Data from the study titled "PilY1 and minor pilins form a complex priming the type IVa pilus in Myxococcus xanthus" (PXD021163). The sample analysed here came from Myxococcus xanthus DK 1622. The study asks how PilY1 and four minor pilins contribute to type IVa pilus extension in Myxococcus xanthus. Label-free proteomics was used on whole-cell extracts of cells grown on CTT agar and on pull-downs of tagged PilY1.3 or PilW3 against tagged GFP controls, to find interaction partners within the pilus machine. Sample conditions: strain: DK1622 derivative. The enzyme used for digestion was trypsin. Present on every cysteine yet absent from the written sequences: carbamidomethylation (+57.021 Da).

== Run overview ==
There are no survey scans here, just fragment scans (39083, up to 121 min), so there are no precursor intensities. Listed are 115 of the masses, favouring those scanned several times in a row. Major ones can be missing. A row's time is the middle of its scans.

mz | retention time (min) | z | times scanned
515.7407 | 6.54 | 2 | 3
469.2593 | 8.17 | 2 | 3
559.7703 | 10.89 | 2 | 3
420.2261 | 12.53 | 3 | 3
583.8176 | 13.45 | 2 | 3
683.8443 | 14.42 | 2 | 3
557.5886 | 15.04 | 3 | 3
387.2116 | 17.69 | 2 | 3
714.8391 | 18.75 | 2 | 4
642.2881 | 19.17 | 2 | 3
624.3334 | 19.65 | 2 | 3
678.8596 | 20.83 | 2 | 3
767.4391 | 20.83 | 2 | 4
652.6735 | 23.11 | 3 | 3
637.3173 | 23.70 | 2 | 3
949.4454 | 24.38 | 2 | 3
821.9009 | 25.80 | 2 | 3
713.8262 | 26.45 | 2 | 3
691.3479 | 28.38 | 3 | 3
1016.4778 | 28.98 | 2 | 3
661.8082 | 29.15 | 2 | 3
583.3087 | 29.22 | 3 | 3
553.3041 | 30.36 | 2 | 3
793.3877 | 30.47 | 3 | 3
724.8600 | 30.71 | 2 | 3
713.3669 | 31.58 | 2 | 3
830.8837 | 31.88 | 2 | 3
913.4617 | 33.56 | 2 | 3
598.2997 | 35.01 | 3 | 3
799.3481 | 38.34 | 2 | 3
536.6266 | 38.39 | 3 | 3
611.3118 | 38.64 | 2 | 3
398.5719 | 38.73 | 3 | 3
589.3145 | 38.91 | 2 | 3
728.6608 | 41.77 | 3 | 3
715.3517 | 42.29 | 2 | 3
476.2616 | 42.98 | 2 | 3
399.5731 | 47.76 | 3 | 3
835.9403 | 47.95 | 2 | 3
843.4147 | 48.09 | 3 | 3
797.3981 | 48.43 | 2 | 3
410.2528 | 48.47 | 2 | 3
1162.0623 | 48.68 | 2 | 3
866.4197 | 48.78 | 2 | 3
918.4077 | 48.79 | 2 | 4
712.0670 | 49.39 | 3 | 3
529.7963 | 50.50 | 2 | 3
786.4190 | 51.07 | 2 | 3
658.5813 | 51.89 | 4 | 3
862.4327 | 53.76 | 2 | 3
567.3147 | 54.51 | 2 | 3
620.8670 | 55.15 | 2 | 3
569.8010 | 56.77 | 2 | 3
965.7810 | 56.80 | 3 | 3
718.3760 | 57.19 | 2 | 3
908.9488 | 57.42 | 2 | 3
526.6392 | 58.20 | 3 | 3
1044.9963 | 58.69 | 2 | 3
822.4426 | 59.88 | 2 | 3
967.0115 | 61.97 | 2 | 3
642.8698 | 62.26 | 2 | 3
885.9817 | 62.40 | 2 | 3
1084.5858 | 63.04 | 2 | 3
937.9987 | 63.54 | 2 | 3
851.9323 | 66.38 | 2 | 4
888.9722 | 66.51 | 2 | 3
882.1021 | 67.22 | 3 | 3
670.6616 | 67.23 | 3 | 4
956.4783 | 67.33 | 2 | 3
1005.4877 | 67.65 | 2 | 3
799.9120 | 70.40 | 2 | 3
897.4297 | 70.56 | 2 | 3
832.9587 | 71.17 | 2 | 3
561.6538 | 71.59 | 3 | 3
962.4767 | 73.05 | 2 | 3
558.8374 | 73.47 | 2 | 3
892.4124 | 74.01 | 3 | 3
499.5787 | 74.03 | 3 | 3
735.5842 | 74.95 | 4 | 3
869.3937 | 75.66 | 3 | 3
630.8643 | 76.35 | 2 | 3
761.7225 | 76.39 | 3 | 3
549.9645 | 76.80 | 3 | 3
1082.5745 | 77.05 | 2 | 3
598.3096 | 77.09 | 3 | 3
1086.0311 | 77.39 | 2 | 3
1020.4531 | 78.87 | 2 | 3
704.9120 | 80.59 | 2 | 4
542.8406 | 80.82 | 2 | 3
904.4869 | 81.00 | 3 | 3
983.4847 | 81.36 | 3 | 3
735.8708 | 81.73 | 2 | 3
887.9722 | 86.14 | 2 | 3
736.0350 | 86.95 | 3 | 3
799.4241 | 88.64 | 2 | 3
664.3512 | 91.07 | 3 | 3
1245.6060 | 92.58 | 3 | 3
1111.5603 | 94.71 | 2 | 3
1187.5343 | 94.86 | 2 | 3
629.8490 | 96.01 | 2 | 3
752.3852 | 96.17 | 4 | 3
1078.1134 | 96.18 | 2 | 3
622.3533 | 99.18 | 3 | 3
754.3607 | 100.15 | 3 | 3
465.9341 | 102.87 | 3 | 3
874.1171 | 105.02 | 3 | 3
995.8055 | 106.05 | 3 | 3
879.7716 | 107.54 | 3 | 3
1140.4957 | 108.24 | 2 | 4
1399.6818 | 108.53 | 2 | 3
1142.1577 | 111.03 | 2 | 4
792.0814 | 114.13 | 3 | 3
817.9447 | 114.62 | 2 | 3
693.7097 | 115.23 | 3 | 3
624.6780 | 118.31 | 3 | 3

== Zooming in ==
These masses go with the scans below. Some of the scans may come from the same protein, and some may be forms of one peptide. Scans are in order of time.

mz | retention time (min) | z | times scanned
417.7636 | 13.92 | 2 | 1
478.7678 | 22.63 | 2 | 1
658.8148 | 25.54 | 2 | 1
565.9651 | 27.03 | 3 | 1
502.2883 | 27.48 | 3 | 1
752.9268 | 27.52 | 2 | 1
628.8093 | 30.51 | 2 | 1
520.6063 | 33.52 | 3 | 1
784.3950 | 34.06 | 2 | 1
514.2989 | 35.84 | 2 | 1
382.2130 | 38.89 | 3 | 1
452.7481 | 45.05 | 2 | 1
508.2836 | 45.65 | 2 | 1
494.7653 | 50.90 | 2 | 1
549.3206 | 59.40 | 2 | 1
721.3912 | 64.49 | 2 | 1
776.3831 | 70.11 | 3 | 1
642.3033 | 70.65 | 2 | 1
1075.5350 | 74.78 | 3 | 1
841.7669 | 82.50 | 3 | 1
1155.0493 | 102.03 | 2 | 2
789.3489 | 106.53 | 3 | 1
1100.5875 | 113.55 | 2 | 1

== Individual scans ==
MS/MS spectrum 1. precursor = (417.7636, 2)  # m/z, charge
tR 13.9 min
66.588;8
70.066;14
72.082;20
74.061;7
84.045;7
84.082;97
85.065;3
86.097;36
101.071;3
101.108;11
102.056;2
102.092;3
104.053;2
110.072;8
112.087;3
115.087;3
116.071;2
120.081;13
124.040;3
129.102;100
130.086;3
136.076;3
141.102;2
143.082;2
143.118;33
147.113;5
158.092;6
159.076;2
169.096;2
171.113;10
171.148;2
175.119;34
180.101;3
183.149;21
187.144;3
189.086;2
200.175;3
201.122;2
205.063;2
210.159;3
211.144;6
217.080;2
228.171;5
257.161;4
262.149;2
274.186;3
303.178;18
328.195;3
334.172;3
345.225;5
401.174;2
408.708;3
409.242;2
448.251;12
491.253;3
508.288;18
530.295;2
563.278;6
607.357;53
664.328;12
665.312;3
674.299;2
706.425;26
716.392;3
Peptide: KVVYAVR
Posterior probability: 99%
Fragment annotation:
72.082	imm. V
84.082	imm. K-NH3
101.108	a1
112.087	imm. R-NH3
136.076	imm. Y
158.092	y1-NH3
175.119	y1
200.175	a2
210.159	b2-H2O
211.144	b2-NH3
228.171	b2
257.161	y2-NH3
274.186	y2
328.195	y3-NH3
345.225	y3
508.288	y4
607.357	y5
706.425	y6

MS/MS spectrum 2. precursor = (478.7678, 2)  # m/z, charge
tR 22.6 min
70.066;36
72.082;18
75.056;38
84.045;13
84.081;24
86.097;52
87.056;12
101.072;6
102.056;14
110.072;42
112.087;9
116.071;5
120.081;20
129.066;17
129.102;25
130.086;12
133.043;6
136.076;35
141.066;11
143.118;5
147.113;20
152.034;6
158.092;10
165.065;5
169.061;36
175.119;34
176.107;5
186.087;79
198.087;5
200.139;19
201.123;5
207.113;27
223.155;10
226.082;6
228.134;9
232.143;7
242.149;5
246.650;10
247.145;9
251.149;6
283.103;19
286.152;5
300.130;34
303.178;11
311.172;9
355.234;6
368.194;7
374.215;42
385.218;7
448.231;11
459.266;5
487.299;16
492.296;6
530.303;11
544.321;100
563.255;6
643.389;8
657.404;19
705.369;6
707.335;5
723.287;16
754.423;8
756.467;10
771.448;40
Peptide: GQNLGIAAGR
Posterior probability: 99%
Fragment annotation:
84.045	imm. Q-NH3
86.097	imm. L/I
87.056	imm. N
101.072	imm. Q
112.087	imm. R-NH3
129.066	internal AG
158.092	a2
169.061	b2-NH3
175.119	y1
186.087	b2
200.139	internal NL-CO
228.134	internal NL
232.143	y2
242.149	internal GIA
283.103	b3-NH3
286.152	y3-NH3
300.130	b3
303.178	y3
355.234	internal LGIA
374.215	y4
487.299	y5
544.321	y6
657.404	y7
754.423	y8-NH3
771.448	y8

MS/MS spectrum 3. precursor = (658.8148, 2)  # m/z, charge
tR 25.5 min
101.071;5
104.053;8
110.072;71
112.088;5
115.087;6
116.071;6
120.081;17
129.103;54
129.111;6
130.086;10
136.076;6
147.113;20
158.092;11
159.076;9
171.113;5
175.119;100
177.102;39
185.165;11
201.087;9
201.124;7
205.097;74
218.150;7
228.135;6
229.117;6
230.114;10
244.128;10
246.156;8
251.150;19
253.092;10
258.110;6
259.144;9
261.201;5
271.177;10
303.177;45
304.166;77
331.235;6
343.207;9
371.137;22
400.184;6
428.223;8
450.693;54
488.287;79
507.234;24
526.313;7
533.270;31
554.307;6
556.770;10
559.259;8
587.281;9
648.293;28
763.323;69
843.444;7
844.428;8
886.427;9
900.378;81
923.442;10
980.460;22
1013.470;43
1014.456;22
Peptide: GFVLHDDTEQR
Posterior probability: 99%
Fragment annotation:
101.071	imm. Q
110.072	imm. H
112.088	imm. R-NH3
120.081	imm. F
158.092	y1-NH3
175.119	y1
177.102	a2
205.097	b2
230.114	internal EQ-CO
251.150	internal LH
253.092	internal HD
258.110	internal EQ
303.177	y2
304.166	b3
450.693	y7++
507.234	y8++
526.313	a5
533.270	y4
554.307	b5
556.770	y9++
648.293	y5
763.323	y6
900.378	y7
1013.470	y8
1014.456	b9

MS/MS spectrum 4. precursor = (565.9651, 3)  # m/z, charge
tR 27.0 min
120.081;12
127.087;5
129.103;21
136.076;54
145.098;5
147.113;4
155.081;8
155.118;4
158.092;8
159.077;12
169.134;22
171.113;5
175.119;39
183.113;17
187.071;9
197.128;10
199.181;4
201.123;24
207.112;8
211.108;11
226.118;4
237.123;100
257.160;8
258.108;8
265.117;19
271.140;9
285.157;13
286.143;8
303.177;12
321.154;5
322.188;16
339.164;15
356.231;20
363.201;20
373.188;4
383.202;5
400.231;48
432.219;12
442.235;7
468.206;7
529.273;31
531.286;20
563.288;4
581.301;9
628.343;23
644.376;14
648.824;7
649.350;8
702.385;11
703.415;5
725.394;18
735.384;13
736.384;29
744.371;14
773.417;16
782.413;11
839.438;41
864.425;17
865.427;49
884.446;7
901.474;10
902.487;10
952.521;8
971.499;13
Peptide: KEHSVYLGGPVEPQR
Posterior probability: 99%
Fragment annotation:
136.076	imm. Y
158.092	y1-NH3
175.119	y1
303.177	y2
363.201	y6++
383.202	y3-NH3
400.231	y3
529.273	y4
563.288	b5-H2O
581.301	b5
628.343	y5
725.394	y6
744.371	b6
782.413	y7
839.438	y8
952.521	y9
971.499	b9

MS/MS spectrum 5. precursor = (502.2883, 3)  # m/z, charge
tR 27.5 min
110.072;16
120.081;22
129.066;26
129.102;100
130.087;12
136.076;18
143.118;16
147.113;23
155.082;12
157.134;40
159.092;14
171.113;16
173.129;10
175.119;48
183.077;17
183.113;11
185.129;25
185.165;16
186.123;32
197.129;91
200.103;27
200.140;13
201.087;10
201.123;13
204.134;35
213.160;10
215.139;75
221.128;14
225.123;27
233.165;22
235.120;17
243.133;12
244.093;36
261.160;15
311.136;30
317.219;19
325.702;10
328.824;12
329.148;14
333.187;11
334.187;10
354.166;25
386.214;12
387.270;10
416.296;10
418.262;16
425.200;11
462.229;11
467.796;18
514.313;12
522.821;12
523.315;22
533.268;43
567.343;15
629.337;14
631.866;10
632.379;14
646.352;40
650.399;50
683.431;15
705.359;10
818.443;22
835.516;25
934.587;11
Peptide: EIEAQVGKPHVLGK
Posterior probability: 99%
Fragment annotation:
110.072	imm. H
129.102	y1-H2O
130.087	y1-NH3
147.113	y1
186.123	y2-H2O
204.134	y2
215.139	a2
225.123	b2-H2O
243.133	b2
311.136	internal EAQ-H2O
317.219	y3
325.702	y6++
329.148	internal EAQ
334.187	internal PHV
354.166	b3-H2O
418.262	y8++
425.200	b4-H2O
467.796	y9++
523.315	y10-NH3++
567.343	y11++
631.866	y12++
650.399	y6
835.516	y8
934.587	y9

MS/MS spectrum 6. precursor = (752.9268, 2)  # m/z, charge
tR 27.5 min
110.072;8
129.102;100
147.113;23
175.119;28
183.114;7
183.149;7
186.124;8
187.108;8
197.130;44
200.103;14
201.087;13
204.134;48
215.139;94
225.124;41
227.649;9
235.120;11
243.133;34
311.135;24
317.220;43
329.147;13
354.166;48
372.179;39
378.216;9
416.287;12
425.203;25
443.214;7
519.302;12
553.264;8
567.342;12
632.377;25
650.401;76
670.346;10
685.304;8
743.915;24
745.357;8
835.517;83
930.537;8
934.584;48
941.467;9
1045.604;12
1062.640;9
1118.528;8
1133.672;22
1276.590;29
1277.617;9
The same neutral mass as scan 5, at another charge and at about the same time. Shared peaks include scan 5's b2, y1, y2, y3, y6, y8, y9 and y11++.
Peptide: EIEAQVGKPHVLGK
Posterior probability: 99%
Fragment annotation:
110.072	imm. H
129.102	y1-H2O
147.113	y1
186.124	y2-H2O
187.108	y2-NH3
200.103	internal AQ
201.087	internal EA
204.134	y2
215.139	a2
225.124	b2-H2O
235.120	internal PH
243.133	b2
311.135	internal EAQ-H2O
317.220	y3
329.147	internal EAQ
354.166	b3-H2O
372.179	b3
416.287	y4
425.203	b4-H2O
443.214	b4
553.264	b5-H2O
567.342	y11++
650.401	y6
670.346	b6
743.915	precursor-H2O++
835.517	y8
934.584	y9
1045.604	y10-NH3
1062.640	y10
1133.672	y11

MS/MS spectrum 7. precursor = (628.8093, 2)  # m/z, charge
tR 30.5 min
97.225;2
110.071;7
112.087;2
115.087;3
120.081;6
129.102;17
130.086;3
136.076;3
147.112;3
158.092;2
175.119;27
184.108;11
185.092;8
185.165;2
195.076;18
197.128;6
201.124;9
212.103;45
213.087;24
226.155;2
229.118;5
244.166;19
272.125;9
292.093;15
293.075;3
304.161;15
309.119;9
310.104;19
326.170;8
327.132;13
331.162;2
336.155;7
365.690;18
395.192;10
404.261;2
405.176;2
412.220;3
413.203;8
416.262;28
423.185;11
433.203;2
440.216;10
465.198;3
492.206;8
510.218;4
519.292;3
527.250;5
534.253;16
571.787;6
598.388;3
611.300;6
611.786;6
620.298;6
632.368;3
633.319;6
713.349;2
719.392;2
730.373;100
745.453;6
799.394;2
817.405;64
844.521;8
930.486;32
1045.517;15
Peptide: NPDLSPVTEER
Posterior probability: 99%
Fragment annotation:
112.087	imm. R-NH3
158.092	y1-NH3
175.119	y1
184.108	a2
185.092	internal SP
195.076	b2-NH3
197.128	internal PV
201.124	internal LS
212.103	b2
213.087	internal PD
229.118	internal DL
304.161	y2
309.119	b3-H2O
310.104	b3-NH3
326.170	internal PDL
327.132	b3
365.690	y6++
412.220	a4
413.203	internal PDLS
423.185	b4-NH3
433.203	y3
440.216	b4
510.218	b5-NH3
527.250	b5
534.253	y4
571.787	y10++
620.298	precursor-NH3++
633.319	y5
713.349	y6-NH3
730.373	y6
799.394	y7-H2O
817.405	y7
930.486	y8
1045.517	y9

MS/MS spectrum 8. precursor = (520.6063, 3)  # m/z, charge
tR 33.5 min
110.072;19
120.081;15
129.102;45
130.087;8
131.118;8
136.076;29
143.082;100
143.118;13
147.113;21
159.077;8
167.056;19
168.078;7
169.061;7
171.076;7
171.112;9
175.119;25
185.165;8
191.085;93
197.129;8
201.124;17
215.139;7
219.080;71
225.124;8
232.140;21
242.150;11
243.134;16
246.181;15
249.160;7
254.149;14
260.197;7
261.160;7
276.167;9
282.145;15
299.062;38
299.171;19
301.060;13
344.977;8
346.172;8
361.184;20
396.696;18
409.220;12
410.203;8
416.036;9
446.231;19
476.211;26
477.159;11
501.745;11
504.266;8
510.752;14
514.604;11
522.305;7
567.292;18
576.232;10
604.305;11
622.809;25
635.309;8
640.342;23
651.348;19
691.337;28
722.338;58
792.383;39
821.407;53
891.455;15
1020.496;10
Peptide: QGLQLEVTSKDEGR
Posterior probability: 99%
Fragment annotation:
168.078	b2-H2O
169.061	b2-NH3
175.119	y1
232.140	y2
282.145	b3-NH3
299.171	b3
346.172	y6++
361.184	y3
396.696	y7++
409.220	b4-H2O
410.203	b4-NH3
446.231	y8++
476.211	y4
501.745	y9-H2O++
510.752	y9++
514.604	precursor-H2O+++
522.305	b5-H2O
567.292	y10++
604.305	y5
622.809	y11-NH3++
651.348	b6-H2O
691.337	y6
792.383	y7
891.455	y8
1020.496	y9

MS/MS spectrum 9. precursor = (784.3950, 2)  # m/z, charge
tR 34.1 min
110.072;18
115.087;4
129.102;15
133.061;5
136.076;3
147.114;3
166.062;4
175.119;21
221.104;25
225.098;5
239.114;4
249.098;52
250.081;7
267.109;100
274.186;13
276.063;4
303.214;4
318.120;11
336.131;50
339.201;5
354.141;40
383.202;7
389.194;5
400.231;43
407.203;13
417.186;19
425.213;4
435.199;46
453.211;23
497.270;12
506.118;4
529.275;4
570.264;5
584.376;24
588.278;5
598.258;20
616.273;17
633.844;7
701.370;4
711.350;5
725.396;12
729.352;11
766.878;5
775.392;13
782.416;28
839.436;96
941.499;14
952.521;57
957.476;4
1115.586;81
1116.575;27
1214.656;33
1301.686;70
Against scan 4, this peptide measures about 128.10 Da lighter. Shared peaks include scan 4's y1, y3, y4, y6, y7, y8 and y9. Moved by the same mass: scan 4's b5 to 453.211 (b4 here), b6 to 616.273 (b5 here).
Peptide: EHSVYLGGPVEPQR
Posterior probability: 99%
Fragment annotation:
110.072	imm. H
136.076	imm. Y
175.119	y1
225.098	internal HS
239.114	a2
249.098	b2-H2O
267.109	b2
336.131	b3-H2O
354.141	b3
383.202	y3-NH3
400.231	y3
425.213	a4
435.199	b4-H2O
453.211	b4
529.275	y4
588.278	a5
598.258	b5-H2O
616.273	b5
711.350	b6-H2O
725.396	y6
729.352	b6
775.392	precursor-H2O++
782.416	y7
839.436	y8
952.521	y9
1115.586	y10
1214.656	y11
1301.686	y12

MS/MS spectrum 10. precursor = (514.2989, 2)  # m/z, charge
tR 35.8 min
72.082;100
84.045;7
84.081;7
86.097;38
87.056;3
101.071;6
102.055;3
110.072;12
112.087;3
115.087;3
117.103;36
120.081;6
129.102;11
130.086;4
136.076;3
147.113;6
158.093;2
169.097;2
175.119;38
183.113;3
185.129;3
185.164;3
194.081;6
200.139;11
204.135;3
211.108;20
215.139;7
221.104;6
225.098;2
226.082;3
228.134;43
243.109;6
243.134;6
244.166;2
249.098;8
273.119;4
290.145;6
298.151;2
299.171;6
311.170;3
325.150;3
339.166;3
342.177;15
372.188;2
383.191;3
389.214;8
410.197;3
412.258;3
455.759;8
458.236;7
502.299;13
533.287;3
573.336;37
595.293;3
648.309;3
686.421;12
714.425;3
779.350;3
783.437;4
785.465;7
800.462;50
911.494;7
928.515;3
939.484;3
Peptide: VQNIALVDR
Posterior probability: 99%
Fragment annotation:
72.082	imm. V
84.045	imm. Q-NH3
86.097	imm. L/I
87.056	imm. N
101.071	imm. Q
112.087	imm. R-NH3
158.093	y1-NH3
175.119	y1
185.129	internal IA
200.139	a2
211.108	b2-NH3
228.134	b2
243.109	internal QN
273.119	y2-NH3
290.145	y2
299.171	internal NIA
325.150	b3-NH3
342.177	b3
372.188	y3-NH3
389.214	y3
412.258	internal NIAL
455.759	y8-H2O++
502.299	y4
573.336	y5
686.421	y6
783.437	y7-NH3
800.462	y7
911.494	y8-NH3
928.515	y8

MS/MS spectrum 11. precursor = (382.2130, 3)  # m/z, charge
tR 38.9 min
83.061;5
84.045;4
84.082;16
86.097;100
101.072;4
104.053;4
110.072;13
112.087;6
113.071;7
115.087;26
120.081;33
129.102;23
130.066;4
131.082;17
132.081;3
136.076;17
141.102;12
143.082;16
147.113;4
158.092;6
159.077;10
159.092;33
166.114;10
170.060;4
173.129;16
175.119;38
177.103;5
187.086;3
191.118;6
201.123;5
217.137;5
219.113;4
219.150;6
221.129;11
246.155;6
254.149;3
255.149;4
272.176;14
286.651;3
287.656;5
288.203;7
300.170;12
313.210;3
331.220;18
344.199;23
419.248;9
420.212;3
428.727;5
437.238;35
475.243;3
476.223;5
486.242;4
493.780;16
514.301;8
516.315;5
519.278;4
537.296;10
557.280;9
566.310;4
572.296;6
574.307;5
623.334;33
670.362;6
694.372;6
Peptide: ASLWLAGDRR
Posterior probability: 99%
Fragment annotation:
86.097	imm. L/I
112.087	imm. R-NH3
131.082	a2
158.092	y1-NH3
159.077	b2
159.092	imm. W
166.114	y2++
173.129	internal SL-CO
175.119	y1
201.123	internal SL
254.149	b3-H2O
272.176	internal LW-CO
287.656	y5++
300.170	internal LW
313.210	y2-H2O
331.220	y2
344.199	y6++
428.727	y7-NH3++
437.238	y7++
486.242	y4-NH3
493.780	y8++
537.296	y9++
557.280	y5-NH3
574.307	y5
670.362	y6-NH3

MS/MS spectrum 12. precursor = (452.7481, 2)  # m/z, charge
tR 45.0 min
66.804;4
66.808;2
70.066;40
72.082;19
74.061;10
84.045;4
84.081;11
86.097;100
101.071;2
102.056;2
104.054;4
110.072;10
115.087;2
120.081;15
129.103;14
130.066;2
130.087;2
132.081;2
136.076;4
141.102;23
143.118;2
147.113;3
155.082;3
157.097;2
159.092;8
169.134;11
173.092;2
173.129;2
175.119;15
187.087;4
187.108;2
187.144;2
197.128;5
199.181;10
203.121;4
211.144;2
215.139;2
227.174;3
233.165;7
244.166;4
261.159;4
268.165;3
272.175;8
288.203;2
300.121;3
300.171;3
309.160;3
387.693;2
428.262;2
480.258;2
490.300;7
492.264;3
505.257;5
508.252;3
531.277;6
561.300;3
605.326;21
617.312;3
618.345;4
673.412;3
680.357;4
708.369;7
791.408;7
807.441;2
Peptide: LWDTTLR
Posterior probability: 98%
Fragment annotation:
74.061	imm. T
86.097	imm. L/I
159.092	imm. W
175.119	y1
272.175	a2
288.203	y2
300.171	b2
387.693	y6-NH3++
490.300	y4
605.326	y5
791.408	y6

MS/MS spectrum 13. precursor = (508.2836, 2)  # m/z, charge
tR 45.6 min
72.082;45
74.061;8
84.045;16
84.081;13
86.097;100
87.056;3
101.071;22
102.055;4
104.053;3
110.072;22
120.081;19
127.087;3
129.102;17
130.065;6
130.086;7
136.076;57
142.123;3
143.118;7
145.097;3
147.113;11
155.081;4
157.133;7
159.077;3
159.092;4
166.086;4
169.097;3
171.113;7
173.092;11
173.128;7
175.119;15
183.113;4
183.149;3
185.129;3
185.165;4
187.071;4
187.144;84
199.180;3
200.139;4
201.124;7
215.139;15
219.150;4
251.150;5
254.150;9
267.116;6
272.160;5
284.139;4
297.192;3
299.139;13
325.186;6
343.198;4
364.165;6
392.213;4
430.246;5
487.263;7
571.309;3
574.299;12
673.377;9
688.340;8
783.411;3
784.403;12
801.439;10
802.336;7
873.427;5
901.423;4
Peptide: TIQVSGPWK
Posterior probability: 99%
Fragment annotation:
72.082	imm. V
74.061	a1
84.045	imm. Q-NH3
84.081	imm. K-NH3
86.097	imm. L/I
101.071	imm. Q
127.087	internal GP-CO
129.102	y1-H2O
130.086	y1-NH3
147.113	y1
155.081	internal GP
159.092	imm. W
187.144	a2
215.139	b2
284.139	internal PW
325.186	b3-H2O
343.198	b3
392.213	y7-H2O++
430.246	y3
487.263	y4
574.299	y5
783.411	y7-H2O
784.403	y7-NH3

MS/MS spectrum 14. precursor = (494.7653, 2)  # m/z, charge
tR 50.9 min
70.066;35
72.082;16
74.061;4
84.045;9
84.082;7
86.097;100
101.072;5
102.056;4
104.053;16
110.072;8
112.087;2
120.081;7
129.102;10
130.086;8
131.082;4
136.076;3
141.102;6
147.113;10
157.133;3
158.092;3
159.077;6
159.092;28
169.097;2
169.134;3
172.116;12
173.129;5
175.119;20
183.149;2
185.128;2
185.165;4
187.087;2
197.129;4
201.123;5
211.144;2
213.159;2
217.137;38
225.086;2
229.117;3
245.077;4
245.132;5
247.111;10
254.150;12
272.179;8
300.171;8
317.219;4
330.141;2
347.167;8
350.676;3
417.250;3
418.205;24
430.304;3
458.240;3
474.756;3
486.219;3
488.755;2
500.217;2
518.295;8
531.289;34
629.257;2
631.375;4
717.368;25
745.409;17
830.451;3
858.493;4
Compared with scan 11, the neutral mass is about 156.10 Da lighter. Shared peaks include that scan's b2 and y1. Moved by the same mass: that scan's y5 to 418.205 (y4 here).
Peptide: ASLWLAGDR
Posterior probability: 99%
Fragment annotation:
86.097	imm. L/I
112.087	imm. R-NH3
131.082	a2
157.133	internal LA-CO
158.092	y1-NH3
159.077	b2
159.092	imm. W
173.129	internal SL-CO
175.119	y1
185.128	internal LA
201.123	internal SL
254.150	b3-H2O
300.171	internal LW
330.141	y3-NH3
347.167	y3
350.676	y6-NH3++
418.205	y4
458.240	b4
531.289	y5
717.368	y6
830.451	y7
Likely also present: MIAEDLGIK (2+), giving y1 147.113, b2 245.132, y3 317.219, y4 430.304, y7 745.409, y8 858.493

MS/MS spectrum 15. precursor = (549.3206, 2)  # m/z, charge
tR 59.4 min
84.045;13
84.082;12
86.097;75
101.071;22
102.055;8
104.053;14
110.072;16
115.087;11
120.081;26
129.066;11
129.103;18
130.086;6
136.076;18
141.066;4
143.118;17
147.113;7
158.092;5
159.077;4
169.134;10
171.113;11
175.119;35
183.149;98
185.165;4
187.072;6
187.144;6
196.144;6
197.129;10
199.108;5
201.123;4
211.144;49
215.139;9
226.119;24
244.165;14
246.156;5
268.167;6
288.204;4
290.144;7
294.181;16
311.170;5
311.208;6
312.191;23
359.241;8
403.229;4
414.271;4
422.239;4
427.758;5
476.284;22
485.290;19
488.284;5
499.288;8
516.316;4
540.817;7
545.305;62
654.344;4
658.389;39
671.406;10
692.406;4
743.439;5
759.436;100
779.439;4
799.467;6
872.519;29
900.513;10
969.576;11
Peptide: GAPLTLGELAR
Posterior probability: 99%
Fragment annotation:
84.045	imm. E-H2O
86.097	imm. L/I
101.071	a2
102.055	imm. E
129.066	b2
143.118	internal LG-CO
158.092	y1-NH3
159.077	internal GE-CO
171.113	internal LG
175.119	y1
183.149	internal PL-CO
187.072	internal GE
187.144	internal LT-CO
197.129	internal LT-H2O
211.144	internal PL
215.139	internal LT
226.119	b3
246.156	y2
294.181	internal PLT-H2O
312.191	internal PLT
359.241	y3
422.239	b5-H2O
427.758	y8-H2O++
476.284	y9-H2O++
485.290	y9++
488.284	y4
545.305	y5
658.389	y6
759.436	y7
872.519	y8
969.576	y9

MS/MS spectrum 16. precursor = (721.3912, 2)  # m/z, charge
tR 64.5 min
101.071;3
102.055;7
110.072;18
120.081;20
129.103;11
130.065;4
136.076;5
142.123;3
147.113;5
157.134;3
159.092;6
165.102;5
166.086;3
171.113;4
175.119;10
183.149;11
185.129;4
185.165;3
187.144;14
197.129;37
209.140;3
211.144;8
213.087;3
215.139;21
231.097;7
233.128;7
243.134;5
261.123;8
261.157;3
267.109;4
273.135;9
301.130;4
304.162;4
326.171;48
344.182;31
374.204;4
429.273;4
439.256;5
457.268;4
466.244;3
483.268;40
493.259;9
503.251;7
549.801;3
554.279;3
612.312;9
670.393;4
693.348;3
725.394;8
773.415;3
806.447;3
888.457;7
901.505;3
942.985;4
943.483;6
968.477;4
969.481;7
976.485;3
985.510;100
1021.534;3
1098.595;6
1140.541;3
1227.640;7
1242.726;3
Peptide: LTELPYLEPGPGR
Posterior probability: 99%
Fragment annotation:
102.055	imm. E
136.076	imm. Y
175.119	y1
183.149	internal LP-CO
187.144	a2
197.129	b2-H2O
211.144	internal LP
213.087	internal TE-H2O
215.139	b2
231.097	internal TE
233.128	internal PY-CO
243.134	internal EL
261.123	internal PY
326.171	b3-H2O
344.182	b3
429.273	a4
439.256	b4-H2O
457.268	b4
466.244	y5-NH3
483.268	y5
493.259	y9++
503.251	internal ELPY
549.801	y10++
612.312	y6
725.394	y7
888.457	y8
968.477	y9-NH3
985.510	y9
1098.595	y10
1227.640	y11

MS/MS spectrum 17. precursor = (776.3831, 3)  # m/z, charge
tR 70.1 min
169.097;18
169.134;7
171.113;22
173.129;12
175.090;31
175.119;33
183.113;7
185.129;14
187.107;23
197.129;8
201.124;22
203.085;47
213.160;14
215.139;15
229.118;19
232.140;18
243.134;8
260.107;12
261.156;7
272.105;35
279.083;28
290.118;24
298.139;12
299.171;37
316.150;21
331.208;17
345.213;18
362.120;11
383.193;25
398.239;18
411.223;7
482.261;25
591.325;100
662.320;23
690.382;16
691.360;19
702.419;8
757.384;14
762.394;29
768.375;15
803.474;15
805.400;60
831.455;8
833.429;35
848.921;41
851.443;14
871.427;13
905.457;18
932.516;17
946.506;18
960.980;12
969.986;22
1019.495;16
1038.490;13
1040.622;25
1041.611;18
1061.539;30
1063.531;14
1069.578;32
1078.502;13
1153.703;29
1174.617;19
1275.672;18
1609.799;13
Peptide: MASVELSPDEAQHELVPYVGR
Posterior probability: 99%
Fragment annotation:
169.097	internal SV-H2O
169.134	internal VP-CO
173.129	internal LS-CO
175.090	a2
175.119	y1
183.113	internal LS-H2O
187.107	internal SV
197.129	internal VP
201.124	internal LS
203.085	b2
213.160	internal LV
215.139	internal EL-CO
229.118	internal VE
232.140	y2
243.134	internal EL
272.105	b3-H2O
290.118	b3
298.139	internal SVE-H2O
316.150	internal SVE
331.208	y3
591.325	y5
690.382	y6
803.474	y7
805.400	y14++
848.921	y15++
905.457	y16++
932.516	y8
960.980	y17-H2O++
969.986	y17++
1069.578	y9
1609.799	y14

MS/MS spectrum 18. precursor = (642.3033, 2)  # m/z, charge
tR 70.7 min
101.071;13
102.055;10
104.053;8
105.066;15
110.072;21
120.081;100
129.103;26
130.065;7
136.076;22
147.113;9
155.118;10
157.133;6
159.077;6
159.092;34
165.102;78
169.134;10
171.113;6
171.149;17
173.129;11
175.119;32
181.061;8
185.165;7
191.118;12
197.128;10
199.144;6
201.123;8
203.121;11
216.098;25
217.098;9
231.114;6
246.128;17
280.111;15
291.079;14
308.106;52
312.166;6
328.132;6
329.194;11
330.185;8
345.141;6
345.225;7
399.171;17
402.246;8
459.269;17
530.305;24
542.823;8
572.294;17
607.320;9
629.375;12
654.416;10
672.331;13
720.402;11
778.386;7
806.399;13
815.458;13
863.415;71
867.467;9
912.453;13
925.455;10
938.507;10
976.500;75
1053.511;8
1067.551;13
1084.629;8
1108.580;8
Peptide: FCLGYAGWGPR
Posterior probability: 99%
Fragment annotation:
120.081	imm. F
136.076	imm. Y
159.092	imm. W
171.113	internal LG
175.119	y1
280.111	a2
308.106	b2
312.166	y3-NH3
329.194	y3
572.294	y5
806.399	y7
863.415	y8
976.500	y9
Likely also present: SQEAFIFDAVR (2+), giving b2 216.098, b3 345.141, y3 345.225, y5 607.320, y6 720.402, y7 867.467, y8 938.507, y9 1067.551

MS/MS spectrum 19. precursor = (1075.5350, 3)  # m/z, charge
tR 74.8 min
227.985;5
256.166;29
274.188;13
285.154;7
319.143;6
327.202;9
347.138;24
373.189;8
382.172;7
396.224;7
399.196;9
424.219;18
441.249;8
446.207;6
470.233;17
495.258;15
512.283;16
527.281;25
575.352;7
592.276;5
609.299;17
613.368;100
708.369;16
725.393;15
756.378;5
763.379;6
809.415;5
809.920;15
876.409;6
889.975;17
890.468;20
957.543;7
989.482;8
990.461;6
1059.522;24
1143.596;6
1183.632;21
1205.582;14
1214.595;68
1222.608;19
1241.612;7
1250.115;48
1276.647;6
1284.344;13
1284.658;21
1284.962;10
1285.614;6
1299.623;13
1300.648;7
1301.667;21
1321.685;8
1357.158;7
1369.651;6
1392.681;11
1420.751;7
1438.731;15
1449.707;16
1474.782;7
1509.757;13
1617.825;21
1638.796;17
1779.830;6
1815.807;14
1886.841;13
Peptide: AALANANVAPSDVDYIEAHGTGTSLGDPIEVR with an M+1 precursor
Posterior probability: 90%
Fragment annotation:
256.166	b3
274.188	y2
285.154	internal ANV
327.202	b4
399.196	internal NANV
424.219	b5-NH3
441.249	b5
495.258	b6-NH3
512.283	b6
609.299	b7-NH3
613.368	y5
708.369	b8-NH3
725.393	b8
990.461	b20++
1143.596	y11
1205.582	y23-H2O++
1214.595	y23++
1241.612	y24-NH3++
1250.115	y24++
1284.658	y13-NH3
1299.623	y25++
1301.667	y13
1438.731	y14
1509.757	y15
1638.796	y16

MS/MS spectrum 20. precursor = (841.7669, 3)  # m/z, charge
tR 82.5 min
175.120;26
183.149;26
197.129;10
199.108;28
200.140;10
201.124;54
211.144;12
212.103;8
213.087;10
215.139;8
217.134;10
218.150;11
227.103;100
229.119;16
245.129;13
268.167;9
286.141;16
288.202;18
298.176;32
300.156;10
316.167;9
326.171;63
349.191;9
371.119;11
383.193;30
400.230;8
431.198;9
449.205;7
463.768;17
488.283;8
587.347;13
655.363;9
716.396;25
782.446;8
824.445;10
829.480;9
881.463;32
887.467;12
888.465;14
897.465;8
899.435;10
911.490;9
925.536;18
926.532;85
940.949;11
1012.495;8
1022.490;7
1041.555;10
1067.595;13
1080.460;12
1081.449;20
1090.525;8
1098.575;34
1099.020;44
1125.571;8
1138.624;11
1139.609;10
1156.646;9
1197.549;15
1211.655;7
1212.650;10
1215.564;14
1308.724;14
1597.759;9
Peptide: DIGYIEAHGTGTPLGDPIEVEALR
Posterior probability: 99%
Fragment annotation:
175.120	y1
201.124	a2
229.119	b2
268.167	internal PLG
286.141	b3
288.202	y2
300.156	internal VEA
326.171	internal DPI
383.193	internal PLGD
431.198	b4-H2O
449.205	b4
463.768	y8++
488.283	y4
587.347	y5
716.396	y6
829.480	y7
881.463	y17++
899.435	b8
926.532	y8
1041.555	y9
1098.575	y10
1197.549	b12-H2O
1211.655	y11
1212.650	y11 isotope
1215.564	b12
1308.724	y12
1597.759	b16

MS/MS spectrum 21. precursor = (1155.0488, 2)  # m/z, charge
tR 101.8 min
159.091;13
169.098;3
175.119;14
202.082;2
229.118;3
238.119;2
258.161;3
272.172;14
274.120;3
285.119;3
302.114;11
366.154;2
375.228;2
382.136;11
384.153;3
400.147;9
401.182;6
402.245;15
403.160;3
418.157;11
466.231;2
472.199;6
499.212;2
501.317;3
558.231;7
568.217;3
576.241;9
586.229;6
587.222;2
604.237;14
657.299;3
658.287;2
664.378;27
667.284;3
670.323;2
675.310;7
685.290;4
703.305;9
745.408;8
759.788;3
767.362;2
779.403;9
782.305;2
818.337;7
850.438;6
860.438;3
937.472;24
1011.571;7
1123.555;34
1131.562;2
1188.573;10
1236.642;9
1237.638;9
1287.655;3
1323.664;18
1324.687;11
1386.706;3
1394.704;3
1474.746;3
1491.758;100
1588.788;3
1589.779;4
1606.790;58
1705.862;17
Peptide: GGSTDWVDPASLWSADYVNIR
Posterior probability: 99%
Fragment annotation:
159.091	imm. W
169.098	internal PA
175.119	y1
202.082	b3
274.120	internal WS
285.119	b4-H2O
302.114	internal DW
400.147	b5-H2O
401.182	internal DWV
402.245	y3
403.160	internal TDW
418.157	b5
501.317	y4
576.241	a6
586.229	b6-H2O
604.237	b6
664.378	y5
675.310	a7
685.290	b7-H2O
703.305	b7
779.403	y6
818.337	b8
850.438	y7
937.472	y8
1123.555	y9
1236.642	y10
1237.638	y10 isotope
1323.664	y11
1394.704	y12
1474.746	y13-NH3
1491.758	y13
1588.788	y14-H2O
1589.779	y14-NH3
1606.790	y14
1705.862	y15

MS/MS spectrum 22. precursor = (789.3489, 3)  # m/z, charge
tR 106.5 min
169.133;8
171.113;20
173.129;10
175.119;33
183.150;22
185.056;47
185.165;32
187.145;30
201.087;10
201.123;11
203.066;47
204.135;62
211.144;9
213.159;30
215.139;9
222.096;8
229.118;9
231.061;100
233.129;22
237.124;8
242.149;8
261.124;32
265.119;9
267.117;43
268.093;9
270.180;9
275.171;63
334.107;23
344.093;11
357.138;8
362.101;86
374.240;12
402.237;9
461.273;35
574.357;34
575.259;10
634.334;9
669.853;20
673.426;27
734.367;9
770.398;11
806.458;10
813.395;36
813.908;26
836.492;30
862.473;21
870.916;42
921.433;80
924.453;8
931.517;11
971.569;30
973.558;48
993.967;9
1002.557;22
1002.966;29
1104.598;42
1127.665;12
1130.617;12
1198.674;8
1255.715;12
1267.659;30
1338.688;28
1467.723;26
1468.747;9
Peptide: DDMYTDSAEAYMHYVLSVAGK
Posterior probability: 99%
Fragment annotation:
171.113	internal VA
173.129	internal LS-CO
185.165	internal VL-CO
201.087	internal AE
201.123	internal LS
203.066	a2
204.135	y2
213.159	internal VL
231.061	b2
237.124	internal YT-CO
265.119	internal YT
275.171	y3
334.107	a3
344.093	b3-H2O
362.101	b3
374.240	y4
461.273	y5
574.357	y6
634.334	y11++
669.853	y12++
673.426	y7
734.367	y13++
813.395	y15++
836.492	y8
870.916	y16++
921.433	y17++
973.558	y9
993.967	y18-H2O++
1002.966	y18++
1104.598	y10
1267.659	y11
1338.688	y12
1467.723	y13

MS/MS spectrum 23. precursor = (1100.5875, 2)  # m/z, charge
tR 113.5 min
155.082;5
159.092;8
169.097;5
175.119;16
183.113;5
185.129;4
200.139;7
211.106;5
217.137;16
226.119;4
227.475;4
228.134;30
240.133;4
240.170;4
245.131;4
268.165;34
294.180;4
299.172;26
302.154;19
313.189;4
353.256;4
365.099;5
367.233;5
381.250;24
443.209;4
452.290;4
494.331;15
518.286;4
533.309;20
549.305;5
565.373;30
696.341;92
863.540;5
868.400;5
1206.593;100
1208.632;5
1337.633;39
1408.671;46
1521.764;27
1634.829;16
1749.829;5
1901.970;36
Peptide: NLAPGLLLAMPQLGDPNFYR
Posterior probability: 99%
Fragment annotation:
155.082	internal PG
169.097	internal AP
175.119	y1
185.129	internal LA
200.139	a2
211.106	b2-NH3
226.119	internal PQ
228.134	b2
268.165	internal PGL
299.172	b3
381.250	internal PGLL
494.331	internal PGLLL
549.305	b6-NH3
565.373	internal PGLLLA
696.341	y5
863.540	b9
868.400	y7
1206.593	y10
1337.633	y11
1408.671	y12
1521.764	y13
1634.829	y14
1901.970	y17

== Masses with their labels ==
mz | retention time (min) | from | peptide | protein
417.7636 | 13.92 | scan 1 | KVVYAVR | Alpha-2-macroglobulin (Q1D9N6)
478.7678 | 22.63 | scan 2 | GQNLGIAAGR | MXAN_2022
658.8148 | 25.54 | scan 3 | GFVLHDDTEQR | MXAN_2022
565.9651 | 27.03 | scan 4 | KEHSVYLGGPVEPQR | MXAN_2022
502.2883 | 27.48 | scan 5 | EIEAQVGKPHVLGK | Glutathione S-transferase domain protein (Q1D159)
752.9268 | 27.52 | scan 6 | EIEAQVGKPHVLGK | Glutathione S-transferase domain protein (Q1D159)
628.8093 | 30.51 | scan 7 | NPDLSPVTEER | Alpha-2-macroglobulin (Q1D9N6)
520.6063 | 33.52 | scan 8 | QGLQLEVTSKDEGR | Alpha-2-macroglobulin (Q1D9N6)
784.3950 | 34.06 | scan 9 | EHSVYLGGPVEPQR | MXAN_2022
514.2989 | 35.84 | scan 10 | VQNIALVDR | Alpha-2-macroglobulin (Q1D9N6)
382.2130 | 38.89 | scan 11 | ASLWLAGDRR | Alpha-2-macroglobulin (Q1D9N6)
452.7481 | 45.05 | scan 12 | LWDTTLR | MXAN_2022
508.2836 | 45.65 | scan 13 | TIQVSGPWK | Alpha-2-macroglobulin (Q1D9N6)
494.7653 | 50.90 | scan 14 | ASLWLAGDR | Alpha-2-macroglobulin (Q1D9N6)
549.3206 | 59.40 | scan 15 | GAPLTLGELAR | MXAN_2022
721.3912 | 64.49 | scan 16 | LTELPYLEPGPGR | Glutathione S-transferase domain protein (Q1D159)
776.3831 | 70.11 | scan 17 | MASVELSPDEAQHELVPYVGR | Polyketide synthase (Q1D3S8)
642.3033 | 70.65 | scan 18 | FCLGYAGWGPR | MXAN_2022
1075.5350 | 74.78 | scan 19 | AALANANVAPSDVDYIEAHGTGTSLGDPIEVR with an M+1 precursor | Polyketide synthase (Q1D3S8)
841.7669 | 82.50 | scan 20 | DIGYIEAHGTGTPLGDPIEVEALR | Polyketide synthase (Q1D3S8)
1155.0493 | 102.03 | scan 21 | GGSTDWVDPASLWSADYVNIR | Alpha-2-macroglobulin (Q1D9N6)
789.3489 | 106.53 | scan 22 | DDMYTDSAEAYMHYVLSVAGK | Alpha-2-macroglobulin (Q1D9N6)
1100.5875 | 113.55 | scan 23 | NLAPGLLLAMPQLGDPNFYR | MXAN_2022

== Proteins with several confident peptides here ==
- Scans 1, 7, 8, 10, 11, 13, 14, 21 and 22: 9 peptides of Alpha-2-macroglobulin (MXAN_2417, Q1D9N6). These scans cover residues 1539-1559, 1594-1603, 1610-1620, 1728-1741, 1805-1813, 1828-1848, 1865-1871 and 1901-1909 of its 1913 residues.
- Scans 2, 3, 4, 9, 12, 15, 18 and 23: 8 peptides of UPF0301 protein MXAN_2022 (MXAN_2022, Q1DAS2). These scans cover residues 3-22, 43-89, 120-130 and 159-165 of its 181 residues.
- Scans 5, 6 and 16: 2 peptides of Glutathione S-transferase domain protein (MXAN_5471, Q1D159). These scans cover residues 30-42 and 144-157 of its 208 residues.
- Scans 17, 19 and 20: 3 peptides of Polyketide synthase (MXAN_4527, Q1D3S8). These scans cover residues 2139-2162, 2499-2519 and 3653-3684 of its 5182 residues.